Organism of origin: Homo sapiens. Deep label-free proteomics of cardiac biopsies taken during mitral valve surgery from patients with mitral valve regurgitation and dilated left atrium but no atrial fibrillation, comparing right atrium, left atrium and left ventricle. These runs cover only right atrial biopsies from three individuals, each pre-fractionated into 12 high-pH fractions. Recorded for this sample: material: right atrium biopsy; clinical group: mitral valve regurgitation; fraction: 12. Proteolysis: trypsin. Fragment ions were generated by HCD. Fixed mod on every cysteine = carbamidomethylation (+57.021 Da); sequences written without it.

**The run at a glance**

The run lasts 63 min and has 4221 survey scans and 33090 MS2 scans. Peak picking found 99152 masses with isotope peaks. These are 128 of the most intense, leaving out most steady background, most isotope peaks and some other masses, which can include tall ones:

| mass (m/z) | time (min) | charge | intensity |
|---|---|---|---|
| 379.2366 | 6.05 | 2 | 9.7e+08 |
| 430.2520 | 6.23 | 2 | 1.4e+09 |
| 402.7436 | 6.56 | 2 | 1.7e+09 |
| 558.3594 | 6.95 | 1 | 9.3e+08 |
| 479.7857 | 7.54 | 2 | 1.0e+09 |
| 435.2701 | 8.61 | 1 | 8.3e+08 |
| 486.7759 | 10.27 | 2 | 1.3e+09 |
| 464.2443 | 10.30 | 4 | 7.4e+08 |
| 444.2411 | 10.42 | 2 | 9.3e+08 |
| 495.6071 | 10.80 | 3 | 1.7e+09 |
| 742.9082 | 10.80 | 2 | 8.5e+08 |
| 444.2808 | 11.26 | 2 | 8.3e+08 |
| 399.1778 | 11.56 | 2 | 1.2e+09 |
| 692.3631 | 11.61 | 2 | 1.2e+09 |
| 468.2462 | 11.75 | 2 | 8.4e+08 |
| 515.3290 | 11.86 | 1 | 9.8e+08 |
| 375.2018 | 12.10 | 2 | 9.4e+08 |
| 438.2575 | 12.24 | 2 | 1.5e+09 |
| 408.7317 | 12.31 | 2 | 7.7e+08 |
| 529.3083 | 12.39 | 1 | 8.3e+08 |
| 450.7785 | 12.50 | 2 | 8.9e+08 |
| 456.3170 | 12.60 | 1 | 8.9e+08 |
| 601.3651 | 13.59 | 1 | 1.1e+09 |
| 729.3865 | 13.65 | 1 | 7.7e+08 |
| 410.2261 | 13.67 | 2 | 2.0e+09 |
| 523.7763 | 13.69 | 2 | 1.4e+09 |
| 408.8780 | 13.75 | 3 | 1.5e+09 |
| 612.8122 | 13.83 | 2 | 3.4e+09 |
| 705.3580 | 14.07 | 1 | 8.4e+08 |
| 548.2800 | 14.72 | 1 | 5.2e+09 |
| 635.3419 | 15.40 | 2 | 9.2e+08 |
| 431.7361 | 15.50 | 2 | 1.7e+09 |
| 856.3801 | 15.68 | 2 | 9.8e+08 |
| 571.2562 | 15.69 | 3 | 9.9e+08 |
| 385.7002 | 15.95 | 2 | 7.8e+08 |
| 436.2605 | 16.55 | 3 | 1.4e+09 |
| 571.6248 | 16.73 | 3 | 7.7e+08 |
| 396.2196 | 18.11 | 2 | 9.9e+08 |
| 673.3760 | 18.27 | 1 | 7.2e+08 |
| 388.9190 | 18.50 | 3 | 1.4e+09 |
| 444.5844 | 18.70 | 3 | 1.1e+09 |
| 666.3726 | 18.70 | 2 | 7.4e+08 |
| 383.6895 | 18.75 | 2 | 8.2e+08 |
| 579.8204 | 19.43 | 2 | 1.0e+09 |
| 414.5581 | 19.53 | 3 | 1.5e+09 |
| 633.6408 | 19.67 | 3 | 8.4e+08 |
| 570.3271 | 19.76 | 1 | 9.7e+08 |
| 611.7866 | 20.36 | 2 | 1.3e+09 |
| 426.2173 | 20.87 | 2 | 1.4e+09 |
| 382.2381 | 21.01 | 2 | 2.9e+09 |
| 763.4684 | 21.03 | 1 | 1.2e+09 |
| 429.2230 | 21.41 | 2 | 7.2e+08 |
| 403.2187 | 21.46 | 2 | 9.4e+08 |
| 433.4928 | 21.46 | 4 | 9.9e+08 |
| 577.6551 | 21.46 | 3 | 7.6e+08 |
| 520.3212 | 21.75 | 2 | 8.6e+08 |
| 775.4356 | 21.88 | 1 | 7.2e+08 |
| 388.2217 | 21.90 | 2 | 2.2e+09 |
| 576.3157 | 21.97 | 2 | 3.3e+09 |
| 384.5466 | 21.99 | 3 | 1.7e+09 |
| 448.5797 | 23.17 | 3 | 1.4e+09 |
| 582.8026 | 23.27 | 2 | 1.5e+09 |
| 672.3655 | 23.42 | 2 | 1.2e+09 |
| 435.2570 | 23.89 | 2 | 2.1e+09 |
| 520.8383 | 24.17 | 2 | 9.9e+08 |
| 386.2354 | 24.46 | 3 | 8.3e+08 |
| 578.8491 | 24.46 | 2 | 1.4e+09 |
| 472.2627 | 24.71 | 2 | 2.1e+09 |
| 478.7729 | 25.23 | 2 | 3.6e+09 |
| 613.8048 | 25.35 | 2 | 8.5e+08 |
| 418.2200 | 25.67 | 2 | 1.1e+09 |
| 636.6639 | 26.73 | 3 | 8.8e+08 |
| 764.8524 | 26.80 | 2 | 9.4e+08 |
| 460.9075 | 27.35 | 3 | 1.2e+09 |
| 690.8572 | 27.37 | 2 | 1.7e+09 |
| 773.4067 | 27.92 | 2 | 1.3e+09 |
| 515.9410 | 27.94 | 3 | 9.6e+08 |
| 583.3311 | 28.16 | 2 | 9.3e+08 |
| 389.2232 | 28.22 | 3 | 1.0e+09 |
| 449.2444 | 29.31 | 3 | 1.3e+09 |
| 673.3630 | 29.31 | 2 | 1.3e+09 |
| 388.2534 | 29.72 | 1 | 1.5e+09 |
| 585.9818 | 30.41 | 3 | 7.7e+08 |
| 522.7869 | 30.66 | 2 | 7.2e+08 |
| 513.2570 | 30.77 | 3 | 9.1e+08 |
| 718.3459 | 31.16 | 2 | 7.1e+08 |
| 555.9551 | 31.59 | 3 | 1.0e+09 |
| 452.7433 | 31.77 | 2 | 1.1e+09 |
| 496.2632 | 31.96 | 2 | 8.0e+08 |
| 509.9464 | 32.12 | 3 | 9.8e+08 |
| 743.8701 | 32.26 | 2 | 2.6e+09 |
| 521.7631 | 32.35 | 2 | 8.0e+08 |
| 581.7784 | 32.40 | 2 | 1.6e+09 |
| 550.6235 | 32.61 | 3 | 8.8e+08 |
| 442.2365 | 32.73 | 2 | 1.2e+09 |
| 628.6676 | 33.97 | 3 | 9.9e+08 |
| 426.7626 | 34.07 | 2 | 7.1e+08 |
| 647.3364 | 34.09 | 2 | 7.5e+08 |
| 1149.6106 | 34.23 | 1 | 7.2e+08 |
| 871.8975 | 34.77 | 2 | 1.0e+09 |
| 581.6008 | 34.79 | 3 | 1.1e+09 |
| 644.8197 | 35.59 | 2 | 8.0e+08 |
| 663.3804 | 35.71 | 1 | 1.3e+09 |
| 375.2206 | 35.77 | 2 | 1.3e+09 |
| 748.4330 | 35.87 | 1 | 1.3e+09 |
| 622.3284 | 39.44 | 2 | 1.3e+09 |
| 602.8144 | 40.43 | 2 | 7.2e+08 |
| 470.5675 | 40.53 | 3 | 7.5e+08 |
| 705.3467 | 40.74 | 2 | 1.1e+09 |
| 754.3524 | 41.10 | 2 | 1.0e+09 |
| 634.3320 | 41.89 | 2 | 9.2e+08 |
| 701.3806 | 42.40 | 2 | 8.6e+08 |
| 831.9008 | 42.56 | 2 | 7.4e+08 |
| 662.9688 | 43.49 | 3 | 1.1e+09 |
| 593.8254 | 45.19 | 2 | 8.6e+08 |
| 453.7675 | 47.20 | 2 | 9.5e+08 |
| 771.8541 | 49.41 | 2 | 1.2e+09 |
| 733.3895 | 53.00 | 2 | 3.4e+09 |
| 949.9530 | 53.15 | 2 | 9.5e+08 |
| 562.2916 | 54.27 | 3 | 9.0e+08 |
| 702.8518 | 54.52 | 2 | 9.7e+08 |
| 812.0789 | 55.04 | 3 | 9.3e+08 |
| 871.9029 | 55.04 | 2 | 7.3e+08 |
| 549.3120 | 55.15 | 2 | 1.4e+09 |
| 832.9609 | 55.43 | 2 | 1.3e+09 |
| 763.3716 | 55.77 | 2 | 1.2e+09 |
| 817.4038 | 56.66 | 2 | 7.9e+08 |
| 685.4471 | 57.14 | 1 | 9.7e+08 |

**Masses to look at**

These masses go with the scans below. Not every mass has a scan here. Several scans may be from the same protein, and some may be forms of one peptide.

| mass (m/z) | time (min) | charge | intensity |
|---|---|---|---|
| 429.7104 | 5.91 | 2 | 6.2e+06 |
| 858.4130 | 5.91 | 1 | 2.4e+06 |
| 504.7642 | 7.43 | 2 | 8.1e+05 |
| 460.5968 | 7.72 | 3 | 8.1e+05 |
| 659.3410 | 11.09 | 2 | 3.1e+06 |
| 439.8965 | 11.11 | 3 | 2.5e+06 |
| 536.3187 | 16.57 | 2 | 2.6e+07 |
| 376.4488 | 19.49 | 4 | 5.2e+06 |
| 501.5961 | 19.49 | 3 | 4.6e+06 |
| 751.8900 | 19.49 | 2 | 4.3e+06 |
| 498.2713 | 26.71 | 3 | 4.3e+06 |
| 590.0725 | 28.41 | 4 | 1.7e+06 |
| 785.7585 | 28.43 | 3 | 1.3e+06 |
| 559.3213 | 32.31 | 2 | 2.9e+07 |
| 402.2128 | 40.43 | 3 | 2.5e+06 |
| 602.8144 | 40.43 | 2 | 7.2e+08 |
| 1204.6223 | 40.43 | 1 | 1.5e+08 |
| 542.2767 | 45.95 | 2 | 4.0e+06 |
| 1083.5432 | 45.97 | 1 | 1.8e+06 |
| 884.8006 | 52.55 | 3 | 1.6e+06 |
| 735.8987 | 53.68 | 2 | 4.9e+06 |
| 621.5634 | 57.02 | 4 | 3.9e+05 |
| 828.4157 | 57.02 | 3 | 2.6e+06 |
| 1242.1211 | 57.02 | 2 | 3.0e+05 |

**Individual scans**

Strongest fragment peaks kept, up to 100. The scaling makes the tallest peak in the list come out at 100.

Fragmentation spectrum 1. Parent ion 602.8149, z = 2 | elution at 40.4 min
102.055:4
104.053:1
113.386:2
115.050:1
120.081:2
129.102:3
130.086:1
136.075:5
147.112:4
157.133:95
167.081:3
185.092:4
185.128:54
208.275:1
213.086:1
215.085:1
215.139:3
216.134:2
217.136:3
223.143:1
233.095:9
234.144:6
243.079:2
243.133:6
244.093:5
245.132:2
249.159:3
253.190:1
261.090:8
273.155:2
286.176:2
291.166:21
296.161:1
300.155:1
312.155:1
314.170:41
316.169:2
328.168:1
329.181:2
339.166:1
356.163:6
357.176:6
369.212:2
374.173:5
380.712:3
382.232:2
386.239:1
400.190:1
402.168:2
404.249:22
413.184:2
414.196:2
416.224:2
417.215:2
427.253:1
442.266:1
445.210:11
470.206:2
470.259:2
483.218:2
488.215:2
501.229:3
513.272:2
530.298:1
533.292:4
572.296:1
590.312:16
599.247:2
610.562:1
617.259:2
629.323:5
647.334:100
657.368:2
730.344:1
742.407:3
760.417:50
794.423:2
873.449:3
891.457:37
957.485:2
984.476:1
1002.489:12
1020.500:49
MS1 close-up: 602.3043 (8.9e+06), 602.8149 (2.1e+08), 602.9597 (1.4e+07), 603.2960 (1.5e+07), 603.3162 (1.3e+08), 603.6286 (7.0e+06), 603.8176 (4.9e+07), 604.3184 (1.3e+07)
Assignments:
imm(E)	102.055
imm(M)	104.053
int(GG)	115.050
y1-18	129.102
y1-17	130.086
y1	147.112
a2	157.133
b2	185.128
int(IE-28)	215.139
y2-18	216.134
int(ML-28)	217.136
int(EM-28)	233.095
y2	234.144
int(EM-18)	243.079
int(IE)	243.133
int(GGE)	244.093
int(ML)	245.132
int(EM)	261.090
y3-18	273.155
a3	286.176
y3	291.166
b3-18	296.161
int(GEL)	300.155
b3	314.170
int(IEM-18)	356.163
int(LGGE)	357.176
int(IEM)	374.173
y8^2	380.712
y4-18	386.239
y4	404.249
a4	417.215
b4	445.210
y5	533.292
y6-18	572.296
y6	590.312
y7-18	629.323
y7	647.334
y8-18	742.407
y8	760.417
y9-18	873.449
y9	891.457
y10-18	1002.489
y10	1020.500
Best match: AIEMLGGELGSK (confidence 99%)
Probable co-eluting peptide: YLDEDTIYHLQPSGR/3 at m/z 602.96, with y4 416.224, y6 657.368, y7 794.423, y8 957.485

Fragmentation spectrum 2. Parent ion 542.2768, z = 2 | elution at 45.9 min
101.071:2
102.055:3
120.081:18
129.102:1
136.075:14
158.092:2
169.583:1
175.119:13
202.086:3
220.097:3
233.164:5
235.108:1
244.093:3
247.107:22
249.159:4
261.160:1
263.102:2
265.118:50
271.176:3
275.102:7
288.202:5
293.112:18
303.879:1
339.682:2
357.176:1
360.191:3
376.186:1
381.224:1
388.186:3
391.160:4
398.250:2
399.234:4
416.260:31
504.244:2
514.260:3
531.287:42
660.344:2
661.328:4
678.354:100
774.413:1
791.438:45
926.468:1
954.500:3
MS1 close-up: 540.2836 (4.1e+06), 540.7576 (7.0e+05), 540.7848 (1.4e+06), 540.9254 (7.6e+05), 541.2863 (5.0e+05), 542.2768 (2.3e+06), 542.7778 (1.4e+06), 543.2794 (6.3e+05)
Assignments:
imm(Q)	101.071
a1	102.055
imm(F)	120.081
imm(Y)	136.075
y1-17	158.092
y1	175.119
int(IF-28)	233.164
int(FD-28)	235.108
int(DQ)	244.093
int(IF)	261.160
int(FD)	263.102
a2	265.118
y2-17	271.176
b2-18	275.102
y2	288.202
b2	293.112
y5^2	339.682
int(DQL)	357.176
int(IFD)	376.186
b3-18	388.186
int(FDQ)	391.160
y3-18	398.250
y3-17	399.234
y3	416.260
int(IFDQ)	504.244
y4-17	514.260
y4	531.287
y5-18	660.344
y5-17	661.328
y5	678.354
y6-17	774.413
y6	791.438
y7	954.500
Best match: EYIFDQLR (confidence 99%)

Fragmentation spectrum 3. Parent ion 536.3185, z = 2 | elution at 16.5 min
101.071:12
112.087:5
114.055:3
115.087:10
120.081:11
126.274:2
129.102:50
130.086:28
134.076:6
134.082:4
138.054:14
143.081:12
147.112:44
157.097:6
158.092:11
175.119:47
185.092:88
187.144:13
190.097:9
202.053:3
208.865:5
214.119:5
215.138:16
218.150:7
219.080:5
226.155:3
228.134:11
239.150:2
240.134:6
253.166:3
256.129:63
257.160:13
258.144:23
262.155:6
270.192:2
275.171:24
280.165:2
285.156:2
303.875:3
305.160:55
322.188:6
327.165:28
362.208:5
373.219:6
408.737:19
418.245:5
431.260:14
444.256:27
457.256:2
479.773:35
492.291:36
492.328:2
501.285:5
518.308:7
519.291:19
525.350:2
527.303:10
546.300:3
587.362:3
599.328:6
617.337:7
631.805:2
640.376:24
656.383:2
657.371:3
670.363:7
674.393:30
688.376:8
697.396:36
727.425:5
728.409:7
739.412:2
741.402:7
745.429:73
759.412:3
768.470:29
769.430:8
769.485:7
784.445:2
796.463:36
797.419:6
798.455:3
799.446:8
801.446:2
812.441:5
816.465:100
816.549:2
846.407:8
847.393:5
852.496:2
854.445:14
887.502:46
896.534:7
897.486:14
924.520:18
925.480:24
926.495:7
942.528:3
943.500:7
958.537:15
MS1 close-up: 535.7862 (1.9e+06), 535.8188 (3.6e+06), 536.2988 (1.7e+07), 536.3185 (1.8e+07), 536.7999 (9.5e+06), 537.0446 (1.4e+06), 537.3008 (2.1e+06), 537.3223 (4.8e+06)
Assignments:
imm(Q)	101.071
imm(R-17)	112.087
y1-18	129.102
y1-17	130.086
y1	147.112
b2-17	253.166
y2-18	257.160
y2-17	258.144
b2	270.192
y2	275.171
y4	431.260
b5	525.350
prec-17^2	527.303
b6	640.376
b7	697.396
a8	768.470
b8	796.463
y8	801.446
a9	896.534
b9	924.520
Best match: LRALADGVQK as its M+1 isotope (confidence 99%)

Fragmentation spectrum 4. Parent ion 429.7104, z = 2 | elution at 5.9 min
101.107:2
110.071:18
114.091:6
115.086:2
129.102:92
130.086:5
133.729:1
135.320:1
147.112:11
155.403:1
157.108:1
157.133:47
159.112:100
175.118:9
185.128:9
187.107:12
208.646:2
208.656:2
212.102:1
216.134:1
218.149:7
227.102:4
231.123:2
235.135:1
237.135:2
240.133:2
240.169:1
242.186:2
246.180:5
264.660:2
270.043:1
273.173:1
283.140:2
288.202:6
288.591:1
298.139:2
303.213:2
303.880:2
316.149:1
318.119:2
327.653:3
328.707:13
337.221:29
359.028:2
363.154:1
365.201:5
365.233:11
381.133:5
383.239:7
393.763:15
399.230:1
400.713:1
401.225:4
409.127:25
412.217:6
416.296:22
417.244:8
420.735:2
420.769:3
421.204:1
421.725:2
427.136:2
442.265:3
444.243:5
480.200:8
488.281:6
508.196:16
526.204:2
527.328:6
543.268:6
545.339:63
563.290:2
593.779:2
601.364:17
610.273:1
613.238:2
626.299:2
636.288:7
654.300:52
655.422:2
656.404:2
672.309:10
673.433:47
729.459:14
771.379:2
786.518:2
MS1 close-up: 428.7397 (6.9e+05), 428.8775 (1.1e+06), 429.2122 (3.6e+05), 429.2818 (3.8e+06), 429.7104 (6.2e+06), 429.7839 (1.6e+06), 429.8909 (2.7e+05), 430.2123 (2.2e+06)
Assignments:
imm(K)	101.107
imm(H)	110.071
y1-18	129.102
y1-17	130.086
y1	147.112
a2	159.112
b2	187.107
y2	246.180
b3-18	298.139
b3	316.149
y5-18^2	327.653
y3	383.239
int(T[Formyl]CH-18)	409.127
int(T[Formyl]CH)	427.136
int(VT[Formyl]CH)	526.204
y4	543.268
b5	613.238
y5-18	654.300
y5	672.309
y6	771.379
Best match: SVT[Formyl]CHVK (confidence 90%)

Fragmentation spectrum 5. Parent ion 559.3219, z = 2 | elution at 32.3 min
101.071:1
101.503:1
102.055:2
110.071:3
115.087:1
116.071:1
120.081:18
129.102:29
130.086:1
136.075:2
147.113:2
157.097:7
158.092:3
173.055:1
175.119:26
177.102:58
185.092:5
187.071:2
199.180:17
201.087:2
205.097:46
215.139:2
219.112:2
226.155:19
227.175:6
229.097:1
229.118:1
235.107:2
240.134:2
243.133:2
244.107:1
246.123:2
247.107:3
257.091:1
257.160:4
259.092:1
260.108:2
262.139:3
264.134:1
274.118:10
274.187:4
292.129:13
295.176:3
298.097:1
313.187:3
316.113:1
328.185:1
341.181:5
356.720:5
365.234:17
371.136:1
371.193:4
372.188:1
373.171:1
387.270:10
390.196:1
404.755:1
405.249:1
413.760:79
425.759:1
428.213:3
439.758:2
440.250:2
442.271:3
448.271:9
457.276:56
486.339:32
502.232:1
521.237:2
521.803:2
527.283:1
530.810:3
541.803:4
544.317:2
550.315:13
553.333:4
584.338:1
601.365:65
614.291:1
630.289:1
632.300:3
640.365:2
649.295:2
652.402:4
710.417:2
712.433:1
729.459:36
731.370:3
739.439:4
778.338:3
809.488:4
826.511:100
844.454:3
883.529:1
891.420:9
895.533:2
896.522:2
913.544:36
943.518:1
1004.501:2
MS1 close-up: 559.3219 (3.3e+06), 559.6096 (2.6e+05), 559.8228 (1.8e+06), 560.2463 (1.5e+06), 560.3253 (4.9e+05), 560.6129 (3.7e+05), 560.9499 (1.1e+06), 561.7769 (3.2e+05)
Assignments:
imm(F)	120.081
int(SP-28)	157.097
y1-17	158.092
y1	175.119
a2	177.102
int(SP)	185.092
b2	205.097
int(PK)	226.155
int(FS)	235.107
y2-17	257.160
a3	264.134
b3-18	274.118
y2	274.187
b3	292.129
int(SPK-18)	295.176
int(SPK)	313.187
int(DVL)	328.185
int(PKD)	341.181
y6-17^2	356.720
y6^2	365.234
y3	387.270
y7-18^2	404.755
y7-17^2	405.249
y7^2	413.760
int(SPKD)	428.213
int(PKDV)	440.250
y8-18^2	448.271
y8^2	457.276
y4	486.339
y9-18^2	521.803
y9^2	530.810
prec-18^2	550.315
int(PKDVL)	553.333
y5-17	584.338
y5	601.365
b6-18	614.291
b6	632.300
int(PKDVLV)	652.402
y6-17	712.433
y6	729.459
b7	731.370
y7-17	809.488
y7	826.511
b8	844.454
y8-18	895.533
y8-17	896.522
y8	913.544
b9	943.518
Best match: GFSPKDVLVR (confidence 99%)

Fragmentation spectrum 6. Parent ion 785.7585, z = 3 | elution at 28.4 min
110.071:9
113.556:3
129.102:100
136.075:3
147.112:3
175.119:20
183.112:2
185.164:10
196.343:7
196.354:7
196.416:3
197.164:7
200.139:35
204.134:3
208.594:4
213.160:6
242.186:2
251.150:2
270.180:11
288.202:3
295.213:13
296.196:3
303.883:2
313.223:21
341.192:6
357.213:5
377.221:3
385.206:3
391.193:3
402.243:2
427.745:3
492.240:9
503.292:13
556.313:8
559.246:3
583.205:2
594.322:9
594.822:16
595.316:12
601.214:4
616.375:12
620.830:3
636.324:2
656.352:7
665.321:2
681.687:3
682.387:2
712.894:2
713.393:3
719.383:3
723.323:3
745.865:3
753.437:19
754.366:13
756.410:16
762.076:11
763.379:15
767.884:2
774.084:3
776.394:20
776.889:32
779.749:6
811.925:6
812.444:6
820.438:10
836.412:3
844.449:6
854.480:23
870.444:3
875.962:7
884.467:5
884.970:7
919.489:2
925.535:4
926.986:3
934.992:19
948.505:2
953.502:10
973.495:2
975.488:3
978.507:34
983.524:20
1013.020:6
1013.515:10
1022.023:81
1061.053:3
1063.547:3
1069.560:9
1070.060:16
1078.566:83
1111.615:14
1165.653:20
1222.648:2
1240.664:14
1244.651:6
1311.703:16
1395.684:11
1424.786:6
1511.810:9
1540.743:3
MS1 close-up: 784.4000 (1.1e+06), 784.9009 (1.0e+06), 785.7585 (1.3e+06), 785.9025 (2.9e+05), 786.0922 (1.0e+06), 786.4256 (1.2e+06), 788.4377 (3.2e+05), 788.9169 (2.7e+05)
Assignments:
imm(H)	110.071
y1	175.119
b2-17	183.112
b2	200.139
int(KL)	242.186
int(HL)	251.150
y2	288.202
b3-18	295.213
b3-17	296.196
b3	313.223
y6^2	377.221
y3	402.243
y7^2	427.745
y4	503.292
y9^2	556.313
y5	616.375
y10^2	620.830
y11^2	656.352
y18^3	681.687
y12^2	712.894
y12^2 M+1	713.393
y19^3	719.383
y6	753.437
y13^2	756.410
y20^3	762.076
prec-18^3	779.749
y14-17^2	811.925
y14^2	820.438
b8	844.449
y7	854.480
b16^2	870.444
y15-17^2	875.962
y15^2	884.467
y15^2 M+1	884.970
b17^2	926.986
y16^2	934.992
y17^2	978.507
y8	983.524
y18-18^2	1013.020
y18-17^2	1013.515
y18^2	1022.023
y19-18^2	1069.560
y19-17^2	1070.060
y19^2	1078.566
y9	1111.615
y10-18	1222.648
y10	1240.664
b12	1244.651
y11	1311.703
y12	1424.786
y13	1511.810
Best match: AKLSSTQQSLAEKETHLTNLR (confidence 99%)

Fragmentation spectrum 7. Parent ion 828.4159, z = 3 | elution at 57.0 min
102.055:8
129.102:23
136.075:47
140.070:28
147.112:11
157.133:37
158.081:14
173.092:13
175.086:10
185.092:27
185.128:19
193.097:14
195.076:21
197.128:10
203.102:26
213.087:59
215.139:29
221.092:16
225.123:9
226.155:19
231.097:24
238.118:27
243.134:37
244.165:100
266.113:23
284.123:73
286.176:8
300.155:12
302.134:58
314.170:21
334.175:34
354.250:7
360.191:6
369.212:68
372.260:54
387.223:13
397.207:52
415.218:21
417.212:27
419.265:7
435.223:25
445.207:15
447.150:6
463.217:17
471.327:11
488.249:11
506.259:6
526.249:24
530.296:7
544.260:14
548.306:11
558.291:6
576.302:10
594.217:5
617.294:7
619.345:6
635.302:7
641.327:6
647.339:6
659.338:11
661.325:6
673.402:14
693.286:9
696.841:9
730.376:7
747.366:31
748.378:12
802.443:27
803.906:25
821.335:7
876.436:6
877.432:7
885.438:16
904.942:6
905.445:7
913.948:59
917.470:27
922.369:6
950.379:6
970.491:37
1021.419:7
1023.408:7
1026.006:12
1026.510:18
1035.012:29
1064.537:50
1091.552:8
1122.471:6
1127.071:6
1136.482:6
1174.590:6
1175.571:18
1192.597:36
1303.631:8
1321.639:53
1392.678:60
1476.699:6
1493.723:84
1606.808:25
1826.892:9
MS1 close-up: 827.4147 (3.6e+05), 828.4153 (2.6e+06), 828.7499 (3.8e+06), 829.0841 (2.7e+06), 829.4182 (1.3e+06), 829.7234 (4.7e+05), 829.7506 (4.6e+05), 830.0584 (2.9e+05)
Assignments:
a1	102.055
y1-18	129.102
imm(Y)	136.075
y1	147.112
int(AI-28)	157.133
int(TA)	173.092
int(AI)	185.128
int(GY-28)	193.097
int(LT-18)	197.128
a2	203.102
b2-18	213.087
int(LT)	215.139
int(GY)	221.092
int(IE-18)	225.123
y2-18	226.155
b2	231.097
int(IE)	243.134
y2	244.165
b3-18	284.123
int(TAI)	286.176
int(ELG)	300.155
b3	302.134
int(AIE)	314.170
int(LGY)	334.175
y3-18	354.250
y3	372.260
a4	387.223
b4-18	397.207
b4	415.218
int(GYLT)	435.223
int(DEW[Oxidation])	447.150
int(ELGY)	463.217
y4	471.327
b5-18	526.249
b5	544.260
int(FDEW[Oxidation])	594.217
y10^2	661.325
y5	673.402
y11^2	696.841
y12^2	747.366
y6	802.443
y13^2	803.906
y14-18^2	876.436
b8	877.432
y14^2	885.438
y15-18^2	904.942
y15-18^2 M+1	905.445
y15^2	913.948
y7	917.470
y16^2	970.491
y17-18^2	1026.006
y17-18^2 M+1	1026.510
y17^2	1035.012
y8	1064.537
b10	1091.552
y19^2	1127.071
y9-18	1174.590
y9-17	1175.571
y9	1192.597
y10-18	1303.631
y10	1321.639
y11	1392.678
y12-17	1476.699
y12	1493.723
y13	1606.808
y15	1826.892
Best match: ETAIELGYLTAEQFDEW[Oxidation]VKPK (confidence 90%)

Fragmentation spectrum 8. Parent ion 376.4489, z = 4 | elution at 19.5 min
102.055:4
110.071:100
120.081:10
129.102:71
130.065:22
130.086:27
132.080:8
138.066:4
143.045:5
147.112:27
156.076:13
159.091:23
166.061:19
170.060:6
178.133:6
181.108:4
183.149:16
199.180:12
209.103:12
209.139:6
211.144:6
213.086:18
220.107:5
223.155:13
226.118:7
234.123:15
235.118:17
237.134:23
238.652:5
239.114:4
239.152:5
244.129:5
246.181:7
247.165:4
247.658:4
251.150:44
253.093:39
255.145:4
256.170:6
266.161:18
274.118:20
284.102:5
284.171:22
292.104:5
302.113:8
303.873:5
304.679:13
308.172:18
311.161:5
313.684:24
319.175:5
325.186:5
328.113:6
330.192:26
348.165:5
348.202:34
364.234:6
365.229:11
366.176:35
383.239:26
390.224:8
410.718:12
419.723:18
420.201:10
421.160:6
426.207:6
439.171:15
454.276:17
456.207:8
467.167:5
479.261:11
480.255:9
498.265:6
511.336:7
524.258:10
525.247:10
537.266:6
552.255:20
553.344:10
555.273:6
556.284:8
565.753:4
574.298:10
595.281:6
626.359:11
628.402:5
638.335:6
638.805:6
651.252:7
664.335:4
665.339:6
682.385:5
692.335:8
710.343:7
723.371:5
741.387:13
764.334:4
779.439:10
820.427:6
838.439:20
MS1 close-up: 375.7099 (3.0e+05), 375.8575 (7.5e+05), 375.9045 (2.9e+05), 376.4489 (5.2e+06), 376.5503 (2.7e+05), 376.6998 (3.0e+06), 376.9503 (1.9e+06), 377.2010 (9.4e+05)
Assignments:
imm(H)	110.071
y1-18	129.102
y1-17	130.086
y1	147.112
imm(W)	159.091
a2	199.180
y4-17^2	247.658
y4^2	256.170
y2-18	266.161
y2	284.171
y5-18^2	304.679
y5^2	313.684
int(PDD)	328.113
b3	364.234
y3-18	365.229
int(LHD)	366.176
y3	383.239
y7-18^2	410.718
y7^2	419.723
y10^3	426.207
int(HDW)	439.171
int(PDDK)	456.207
b4	479.261
int(DKVH)	480.255
y4	511.336
b9-17^2	552.255
int(PDDKV)	555.273
y5	626.359
y10^2	638.805
b5	665.339
int(PDDKVH)	692.335
y6-18	723.371
y6	741.387
y7-18	820.427
y7	838.439
Best match: ILHDWPDDKVHK (confidence 99%)

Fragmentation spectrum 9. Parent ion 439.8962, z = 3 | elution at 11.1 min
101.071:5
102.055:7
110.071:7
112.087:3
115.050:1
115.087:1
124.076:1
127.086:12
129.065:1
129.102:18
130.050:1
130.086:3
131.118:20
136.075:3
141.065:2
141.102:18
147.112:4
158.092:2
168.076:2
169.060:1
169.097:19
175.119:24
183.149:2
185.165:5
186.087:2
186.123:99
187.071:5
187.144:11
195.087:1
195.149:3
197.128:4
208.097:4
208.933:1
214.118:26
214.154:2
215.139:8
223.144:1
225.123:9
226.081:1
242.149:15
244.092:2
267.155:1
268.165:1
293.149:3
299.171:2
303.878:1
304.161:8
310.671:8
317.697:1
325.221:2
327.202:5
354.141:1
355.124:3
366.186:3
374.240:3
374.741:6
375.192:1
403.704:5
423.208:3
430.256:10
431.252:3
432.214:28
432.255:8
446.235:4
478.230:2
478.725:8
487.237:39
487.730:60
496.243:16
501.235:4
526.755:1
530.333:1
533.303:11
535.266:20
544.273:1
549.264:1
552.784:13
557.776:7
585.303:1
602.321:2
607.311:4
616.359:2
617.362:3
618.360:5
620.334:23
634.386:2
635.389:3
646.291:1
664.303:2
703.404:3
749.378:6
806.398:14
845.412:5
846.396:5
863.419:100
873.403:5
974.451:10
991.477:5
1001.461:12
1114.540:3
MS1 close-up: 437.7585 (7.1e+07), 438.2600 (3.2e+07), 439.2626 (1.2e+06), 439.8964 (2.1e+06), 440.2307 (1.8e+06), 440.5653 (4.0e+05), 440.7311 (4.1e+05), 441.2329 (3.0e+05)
Assignments:
imm(Q)	101.071
imm(E)	102.055
imm(R-17)	112.087
int(GG)	115.050
y1-17	158.092
int(GE-18)	169.060
y1	175.119
int(QG)	186.087
a2	186.123
int(GE)	187.071
b2	214.118
int(LQ-28)	214.154
int(GGE-18)	226.081
int(LQ)	242.149
int(GGE)	244.092
y4^2	267.155
int(LQG)	299.171
y2	304.161
y5^2	310.671
b3	327.202
y6-18^2	366.186
y6^2	375.192
y7^2	403.704
y8-18^2	423.208
y8^2	432.214
y3	432.255
y9-18^2	487.237
y9-17^2	487.730
y9^2	496.243
y4	533.303
y10-17^2	544.273
y10^2	552.784
y11^2	602.321
y5	620.334
y6	749.378
y7	806.398
y8-18	845.412
y8-17	846.396
y8	863.419
y9-17	974.451
y9	991.477
Best match: NVLQGGESTKER (confidence 99%)

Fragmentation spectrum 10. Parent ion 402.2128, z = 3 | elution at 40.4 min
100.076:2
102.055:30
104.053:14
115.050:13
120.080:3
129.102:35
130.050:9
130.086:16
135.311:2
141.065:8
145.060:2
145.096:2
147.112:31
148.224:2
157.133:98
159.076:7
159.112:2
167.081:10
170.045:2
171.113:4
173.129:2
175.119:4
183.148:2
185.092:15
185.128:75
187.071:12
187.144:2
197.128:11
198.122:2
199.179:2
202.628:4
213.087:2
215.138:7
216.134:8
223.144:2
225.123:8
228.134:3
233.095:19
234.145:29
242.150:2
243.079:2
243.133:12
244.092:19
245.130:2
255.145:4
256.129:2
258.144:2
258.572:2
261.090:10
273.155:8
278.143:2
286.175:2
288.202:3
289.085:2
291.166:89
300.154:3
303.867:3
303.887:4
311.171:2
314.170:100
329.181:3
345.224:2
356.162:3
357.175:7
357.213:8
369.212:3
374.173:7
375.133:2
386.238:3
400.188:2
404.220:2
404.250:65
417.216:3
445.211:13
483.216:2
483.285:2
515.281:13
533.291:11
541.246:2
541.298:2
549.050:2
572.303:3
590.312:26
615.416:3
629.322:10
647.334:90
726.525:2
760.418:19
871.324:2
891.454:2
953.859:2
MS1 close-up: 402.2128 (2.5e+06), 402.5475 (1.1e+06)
The same neutral mass as scan 1, at another charge and at about the same time. The peaks in common include scan 1's y2, y3, y4, y5, y6, y7, y8 and y9.
Assignments:
imm(E)	102.055
imm(M)	104.053
int(GG)	115.050
y1-18	129.102
y1-17	130.086
int(GS)	145.060
y1	147.112
a2	157.133
int(GE-28)	159.076
int(LG)	171.113
b2	185.128
int(GE)	187.071
y4^2	202.628
int(IE-28)	215.138
y2-18	216.134
int(IE-18)	225.123
int(LGG)	228.134
int(EM-28)	233.095
y2	234.145
int(EM-18)	243.079
int(IE)	243.133
int(GGE)	244.092
int(ML)	245.130
y5-18^2	258.144
int(EM)	261.090
y3-18	273.155
a3	286.175
y3	291.166
int(GEL)	300.154
b3	314.170
int(IEM-18)	356.162
int(LGGE)	357.175
int(IEM)	374.173
y4-18	386.238
y4	404.250
a4	417.216
b4	445.211
y5-18	515.281
y5	533.291
y6-18	572.303
y6	590.312
y7-18	629.322
y7	647.334
y8	760.418
y9	891.454
Best match: AIEMLGGELGSK (confidence 99%)

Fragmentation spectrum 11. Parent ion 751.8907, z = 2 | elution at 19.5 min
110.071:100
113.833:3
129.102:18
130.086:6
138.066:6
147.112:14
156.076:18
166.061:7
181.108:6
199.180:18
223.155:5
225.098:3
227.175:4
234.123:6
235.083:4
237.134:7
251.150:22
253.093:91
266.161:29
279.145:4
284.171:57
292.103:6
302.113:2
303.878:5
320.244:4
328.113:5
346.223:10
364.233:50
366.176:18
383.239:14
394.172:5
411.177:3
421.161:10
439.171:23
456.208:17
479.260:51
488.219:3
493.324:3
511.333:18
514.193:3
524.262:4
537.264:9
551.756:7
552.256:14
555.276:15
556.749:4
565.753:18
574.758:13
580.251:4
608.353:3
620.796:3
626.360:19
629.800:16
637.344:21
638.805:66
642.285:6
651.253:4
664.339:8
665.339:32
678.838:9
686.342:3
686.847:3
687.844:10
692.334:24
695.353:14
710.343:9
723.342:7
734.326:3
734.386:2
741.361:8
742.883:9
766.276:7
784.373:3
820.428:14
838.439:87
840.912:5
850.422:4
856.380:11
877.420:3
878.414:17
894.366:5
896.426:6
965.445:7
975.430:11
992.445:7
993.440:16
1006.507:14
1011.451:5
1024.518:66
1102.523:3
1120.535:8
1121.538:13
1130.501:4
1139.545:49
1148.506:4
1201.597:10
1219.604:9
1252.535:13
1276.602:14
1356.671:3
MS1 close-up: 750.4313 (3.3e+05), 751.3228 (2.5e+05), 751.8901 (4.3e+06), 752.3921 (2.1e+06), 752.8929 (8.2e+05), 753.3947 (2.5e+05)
Same neutral mass as scan 8, in a different charge state and at about the same time. The peaks in common include scan 8's b5, y1, y2, y3, y4, y5, y7 and y10^2.
Assignments:
imm(H)	110.071
y1-18	129.102
y1-17	130.086
y1	147.112
a2	199.180
int(LH-28)	223.155
int(HD-28)	225.098
b2	227.175
int(VH)	237.134
int(LH)	251.150
int(HD)	253.093
y2-18	266.161
y2	284.171
int(DW)	302.113
int(PDD)	328.113
b3-18	346.223
b3	364.233
int(LHD)	366.176
y3	383.239
int(HDW)	439.171
int(PDDK)	456.208
b4	479.260
y4-18	493.324
y4	511.333
int(DWPD)	514.193
b9-17^2	552.256
int(PDDKV)	555.276
y5-18	608.353
y5	626.360
y10-18^2	629.800
a5	637.344
y10^2	638.805
b5	665.339
b11^2	678.838
y11-18^2	686.342
y11-18^2 M+1	686.847
int(PDDKVH)	692.334
y11^2	695.353
prec-18^2	742.883
y7-18	820.428
y7	838.439
b7	877.420
b8	992.445
y8-18	1006.507
y8	1024.518
b9-18	1102.523
b9	1120.535
y9-18	1121.538
y9	1139.545
b10-18	1201.597
b10	1219.604
y10	1276.602
b11	1356.671
Best match: ILHDWPDDKVHK (confidence 99%)

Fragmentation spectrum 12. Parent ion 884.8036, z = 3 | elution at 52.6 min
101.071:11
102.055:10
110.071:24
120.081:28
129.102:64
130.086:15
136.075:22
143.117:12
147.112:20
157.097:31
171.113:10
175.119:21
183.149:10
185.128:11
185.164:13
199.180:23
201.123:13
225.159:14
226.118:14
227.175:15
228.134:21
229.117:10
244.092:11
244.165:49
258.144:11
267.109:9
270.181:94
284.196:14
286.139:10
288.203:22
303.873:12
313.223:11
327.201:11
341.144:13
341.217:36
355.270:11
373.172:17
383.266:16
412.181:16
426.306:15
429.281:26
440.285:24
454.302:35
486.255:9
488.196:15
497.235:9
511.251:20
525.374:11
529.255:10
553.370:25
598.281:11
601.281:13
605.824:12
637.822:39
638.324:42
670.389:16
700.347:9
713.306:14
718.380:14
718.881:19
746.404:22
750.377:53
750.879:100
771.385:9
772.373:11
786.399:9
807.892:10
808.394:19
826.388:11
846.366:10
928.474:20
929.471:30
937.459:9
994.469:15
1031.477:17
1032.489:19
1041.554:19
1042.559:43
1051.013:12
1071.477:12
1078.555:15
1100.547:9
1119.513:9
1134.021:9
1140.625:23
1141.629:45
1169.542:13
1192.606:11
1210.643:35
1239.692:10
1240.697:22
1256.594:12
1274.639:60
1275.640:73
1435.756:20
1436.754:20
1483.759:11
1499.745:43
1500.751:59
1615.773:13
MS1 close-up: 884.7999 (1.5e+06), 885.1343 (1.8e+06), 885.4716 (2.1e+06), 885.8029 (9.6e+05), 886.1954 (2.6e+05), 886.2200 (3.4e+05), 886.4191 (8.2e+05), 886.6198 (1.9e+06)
Assignments:
imm(Q)	101.071
a2	129.102
y1-17	130.086
y1	147.112
b2	157.097
int(PGA)	226.118
y2	244.165
int(TGV)	258.144
b3	270.181
int(IAV)	284.196
int(DPGA)	341.144
a4	355.270
int(DTGV)	373.172
b4	383.266
a5	426.306
y4	429.281
b5	454.302
a6	525.374
b6	553.370
y12-64^2	605.824
y12^2	637.822
y12^2 M+1	638.324
y15-64^2	718.380
y15-64^2 M+1	718.881
y7	746.404
y15^2	750.377
y16^2	807.892
y12-64	1210.643
y12	1274.639
y12 M+1	1275.640
y15-64	1435.756
y15-64 M+1	1436.754
y15	1499.745
y15 M+1	1500.751
Best match: GVLIAVLDTGVDPGAPGM[Oxidation]QVTTDGKPK (confidence 25%); alternatively GVLIAVLDTGVDPGAP[Oxidation]GMQVTTDGKPK (confidence 15%); alternatively none of these (confidence 60%)

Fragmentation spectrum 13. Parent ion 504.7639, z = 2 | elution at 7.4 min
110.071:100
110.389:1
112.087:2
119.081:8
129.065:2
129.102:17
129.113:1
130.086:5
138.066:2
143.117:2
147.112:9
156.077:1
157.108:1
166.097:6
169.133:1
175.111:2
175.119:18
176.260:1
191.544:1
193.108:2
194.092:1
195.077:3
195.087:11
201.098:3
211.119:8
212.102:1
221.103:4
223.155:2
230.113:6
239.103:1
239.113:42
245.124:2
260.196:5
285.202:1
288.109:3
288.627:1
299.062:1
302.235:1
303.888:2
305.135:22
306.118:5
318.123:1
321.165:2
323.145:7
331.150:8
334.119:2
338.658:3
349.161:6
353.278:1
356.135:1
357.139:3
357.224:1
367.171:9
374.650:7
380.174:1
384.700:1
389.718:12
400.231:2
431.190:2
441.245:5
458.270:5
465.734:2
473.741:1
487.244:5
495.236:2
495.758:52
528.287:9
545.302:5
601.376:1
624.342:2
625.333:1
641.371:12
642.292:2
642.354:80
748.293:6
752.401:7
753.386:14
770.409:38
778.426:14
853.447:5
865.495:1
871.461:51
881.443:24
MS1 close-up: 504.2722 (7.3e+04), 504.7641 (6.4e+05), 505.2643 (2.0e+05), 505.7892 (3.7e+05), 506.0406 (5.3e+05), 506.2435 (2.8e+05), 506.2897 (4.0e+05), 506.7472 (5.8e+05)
Assignments:
imm(H)	110.071
imm(R-17)	112.087
imm(R)	129.113
y1-18	157.108
y1	175.119
a2	211.119
int(TQ-18)	212.102
b2-18	221.103
int(TQ)	230.113
b2	239.113
y2-17	245.124
b3-18	349.161
b3	367.171
y4-17	441.245
y4	458.270
prec-18^2	495.758
y5	545.302
y6-18	624.342
y6-17	625.333
y6	642.354
y7-18	752.401
y7-17	753.386
y7	770.409
y8-18	853.447
y8	871.461
Best match: HTQPSPVSR (confidence 99%)

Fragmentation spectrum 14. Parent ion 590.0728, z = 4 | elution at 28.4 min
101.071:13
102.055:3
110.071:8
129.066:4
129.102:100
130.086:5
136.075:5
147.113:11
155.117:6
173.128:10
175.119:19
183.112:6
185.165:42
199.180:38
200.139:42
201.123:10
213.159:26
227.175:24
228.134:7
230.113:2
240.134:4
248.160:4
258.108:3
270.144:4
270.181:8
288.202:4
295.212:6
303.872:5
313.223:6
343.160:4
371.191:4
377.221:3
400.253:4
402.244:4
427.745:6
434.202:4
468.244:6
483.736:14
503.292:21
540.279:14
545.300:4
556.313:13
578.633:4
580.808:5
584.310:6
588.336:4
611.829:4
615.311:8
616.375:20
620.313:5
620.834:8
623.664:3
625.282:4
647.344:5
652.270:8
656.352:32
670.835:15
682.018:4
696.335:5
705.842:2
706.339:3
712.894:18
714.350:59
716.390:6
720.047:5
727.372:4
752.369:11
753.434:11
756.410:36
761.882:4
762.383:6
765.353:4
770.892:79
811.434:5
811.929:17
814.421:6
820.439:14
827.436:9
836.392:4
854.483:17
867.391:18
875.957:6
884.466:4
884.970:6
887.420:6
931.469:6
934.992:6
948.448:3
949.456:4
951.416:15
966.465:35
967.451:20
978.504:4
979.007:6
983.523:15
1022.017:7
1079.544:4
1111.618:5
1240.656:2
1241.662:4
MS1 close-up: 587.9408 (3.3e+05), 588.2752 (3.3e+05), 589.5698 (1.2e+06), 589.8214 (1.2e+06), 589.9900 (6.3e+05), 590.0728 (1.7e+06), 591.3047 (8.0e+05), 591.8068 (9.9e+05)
Assignments:
imm(Q)	101.071
imm(E)	102.055
imm(H)	110.071
y1	175.119
b2-17	183.112
b2	200.139
y2	288.202
b3-18	295.212
b3	313.223
y6^2	377.221
b4	400.253
y3	402.244
y7^2	427.745
y4	503.292
y9^2	556.313
b6	588.336
y10-18^2	611.829
y5	616.375
y10^2	620.834
y16^3	623.664
y11-18^2	647.344
y11^2	656.352
y12^2	712.894
b7	716.390
y6	753.434
y13^2	756.410
y14-18^2	811.434
y14-17^2	811.929
y14^2	820.439
y7	854.483
y15-17^2	875.957
y15^2	884.466
y15^2 M+1	884.970
y16^2	934.992
y17^2	978.504
y17^2 M+1	979.007
y8	983.523
y18^2	1022.017
y9	1111.618
y10	1240.656
y10 M+1	1241.662
Best match: AKLSSTQQSLAEKETHLTNLR as its M+2 isotope (confidence 99%)

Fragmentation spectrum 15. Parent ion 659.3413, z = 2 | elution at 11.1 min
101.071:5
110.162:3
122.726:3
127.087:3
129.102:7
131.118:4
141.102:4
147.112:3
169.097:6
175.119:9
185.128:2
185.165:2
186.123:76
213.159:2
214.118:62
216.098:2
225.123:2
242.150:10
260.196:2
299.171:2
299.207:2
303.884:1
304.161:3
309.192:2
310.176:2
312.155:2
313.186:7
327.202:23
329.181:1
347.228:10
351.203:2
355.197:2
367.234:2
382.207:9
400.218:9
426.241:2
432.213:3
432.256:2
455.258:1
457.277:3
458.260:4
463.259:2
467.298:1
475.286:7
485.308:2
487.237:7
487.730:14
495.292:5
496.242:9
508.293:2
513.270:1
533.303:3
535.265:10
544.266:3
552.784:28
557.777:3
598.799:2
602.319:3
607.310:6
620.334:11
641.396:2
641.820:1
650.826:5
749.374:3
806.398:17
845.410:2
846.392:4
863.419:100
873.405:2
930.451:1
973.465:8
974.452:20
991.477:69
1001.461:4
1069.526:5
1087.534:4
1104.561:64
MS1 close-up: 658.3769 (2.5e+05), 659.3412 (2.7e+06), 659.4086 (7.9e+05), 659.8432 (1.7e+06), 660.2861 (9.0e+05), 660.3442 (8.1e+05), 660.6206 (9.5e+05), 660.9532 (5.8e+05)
Same neutral mass as scan 9, at another charge and at about the same time. Shared peaks include scan 9's y6, y7, y8, y8^2, y9, y9^2, y10^2 and y11^2.
Assignments:
imm(Q)	101.071
y1	175.119
int(VL-28)	185.165
a2	186.123
int(VL)	213.159
b2	214.118
int(LQ)	242.150
int(LQG)	299.171
a3	299.207
y2	304.161
b3-18	309.192
b3-17	310.176
b3	327.202
y8^2	432.213
y3	432.256
b4	455.258
y9-18^2	487.237
y9-17^2	487.730
y9^2	496.242
y4	533.303
y10-17^2	544.266
y10^2	552.784
y11^2	602.319
y5	620.334
prec-17^2	650.826
y6	749.374
y7	806.398
y8-18	845.410
y8-17	846.392
y8	863.419
y9-18	973.465
y9-17	974.452
y9	991.477
y10-17	1087.534
y10	1104.561
Best match: NVLQGGESTKER (confidence 99%)

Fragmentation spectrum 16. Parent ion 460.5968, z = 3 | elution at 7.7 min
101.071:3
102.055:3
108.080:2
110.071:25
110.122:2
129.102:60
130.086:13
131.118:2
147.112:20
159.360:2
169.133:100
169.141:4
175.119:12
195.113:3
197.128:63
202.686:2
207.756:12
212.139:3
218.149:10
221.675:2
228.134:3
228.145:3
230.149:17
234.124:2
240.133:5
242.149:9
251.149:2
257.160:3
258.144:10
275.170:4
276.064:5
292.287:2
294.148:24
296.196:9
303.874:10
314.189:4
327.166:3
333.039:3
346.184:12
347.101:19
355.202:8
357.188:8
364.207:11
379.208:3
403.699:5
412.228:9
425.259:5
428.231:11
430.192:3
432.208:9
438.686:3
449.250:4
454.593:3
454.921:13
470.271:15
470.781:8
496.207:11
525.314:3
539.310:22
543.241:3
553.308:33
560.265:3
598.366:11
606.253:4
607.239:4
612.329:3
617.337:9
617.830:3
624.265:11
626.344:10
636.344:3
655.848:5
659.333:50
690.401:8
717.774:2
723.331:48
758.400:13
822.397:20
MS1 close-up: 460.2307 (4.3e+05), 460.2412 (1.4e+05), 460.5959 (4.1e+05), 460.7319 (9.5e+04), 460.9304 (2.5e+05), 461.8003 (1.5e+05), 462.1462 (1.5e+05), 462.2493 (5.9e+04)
Assignments:
imm(Q)	101.071
imm(E)	102.055
imm(H)	110.071
y1-18	129.102
y1-17	130.086
y1	147.112
b2	228.145
y2-18	257.160
y2-17	258.144
y2	275.170
b6-18^2	355.202
b3	357.188
b6^2	364.207
int(QLH)	379.208
y3	412.228
prec-18^3	454.593
prec-17^3	454.921
b4	470.271
y4	525.314
b9^2	553.308
b5	598.366
b10^2	617.337
y5-17	636.344
Best match: ARELKEQLHQK (confidence 99%)

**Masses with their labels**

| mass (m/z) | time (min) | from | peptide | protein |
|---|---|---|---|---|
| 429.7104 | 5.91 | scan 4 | SVT[Formyl]CHVK | Immunoglobulin alpha-2 heavy chain (P0DOX2) (or a close relative) |
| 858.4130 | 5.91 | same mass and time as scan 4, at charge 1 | SVT[Formyl]CHVK | Immunoglobulin alpha-2 heavy chain (P0DOX2) (or a close relative) |
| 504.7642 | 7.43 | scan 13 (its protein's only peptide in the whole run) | HTQPSPVSR | PDZD2 (rests on one peptide) |
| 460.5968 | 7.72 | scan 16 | ARELKEQLHQK | AKAP13 |
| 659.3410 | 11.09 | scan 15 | NVLQGGESTKER | AKAP13 |
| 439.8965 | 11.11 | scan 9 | NVLQGGESTKER | AKAP13 |
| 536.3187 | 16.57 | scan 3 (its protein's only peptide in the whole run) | LRALADGVQK as its M+1 isotope | APOL1 (rests on one peptide) |
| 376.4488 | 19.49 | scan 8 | ILHDWPDDKVHK | ASMTL |
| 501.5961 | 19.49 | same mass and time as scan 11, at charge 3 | ILHDWPDDKVHK | ASMTL |
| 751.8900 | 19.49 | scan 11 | ILHDWPDDKVHK | ASMTL |
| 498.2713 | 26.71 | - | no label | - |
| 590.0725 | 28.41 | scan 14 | AKLSSTQQSLAEKETHLTNLR as its M+2 isotope | ERC1 |
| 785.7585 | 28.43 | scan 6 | AKLSSTQQSLAEKETHLTNLR | ERC1 |
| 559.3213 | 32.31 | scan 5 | GFSPKDVLVR | Immunoglobulin alpha-2 heavy chain (P0DOX2) (or a close relative) |
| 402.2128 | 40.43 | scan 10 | AIEMLGGELGSK | FH |
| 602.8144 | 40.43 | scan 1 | AIEMLGGELGSK | FH |
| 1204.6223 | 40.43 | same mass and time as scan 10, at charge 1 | AIEMLGGELGSK | FH |
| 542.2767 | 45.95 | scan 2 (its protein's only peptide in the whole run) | EYIFDQLR | PLA2G4C (rests on one peptide) |
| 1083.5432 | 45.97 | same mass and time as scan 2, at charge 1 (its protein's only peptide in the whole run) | EYIFDQLR | PLA2G4C (rests on one peptide) |
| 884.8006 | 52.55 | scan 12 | GVLIAVLDTGVDPGAPGM[Oxidation]QVTTDGKPK (only a guess) | TPP2, if the peptide is right |
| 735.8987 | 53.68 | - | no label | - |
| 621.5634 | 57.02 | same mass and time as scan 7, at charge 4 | ETAIELGYLTAEQFDEW[Oxidation]VKPK | FH |
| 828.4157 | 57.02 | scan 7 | ETAIELGYLTAEQFDEW[Oxidation]VKPK | FH |
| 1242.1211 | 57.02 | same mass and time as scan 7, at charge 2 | ETAIELGYLTAEQFDEW[Oxidation]VKPK | FH |

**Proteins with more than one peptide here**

- Scans 1, 7 and 10: 2 peptides of Fumarate hydratase, mitochondrial (FH, P07954). These scans cover residues 161-172 and 484-504 of its 510 residues.
- Scans 4 and 5: 2 peptides of Immunoglobulin alpha-2 heavy chain (P0DOX2). These scans cover residues 197-203 and 356-365 of its 455 residues. Each could also come from a close relative.
- Scans 9, 15 and 16: 2 peptides of A-kinase anchor protein 13 (AKAP13, Q12802). These scans cover residues 496-507 and 2358-2368 of its 2813 residues.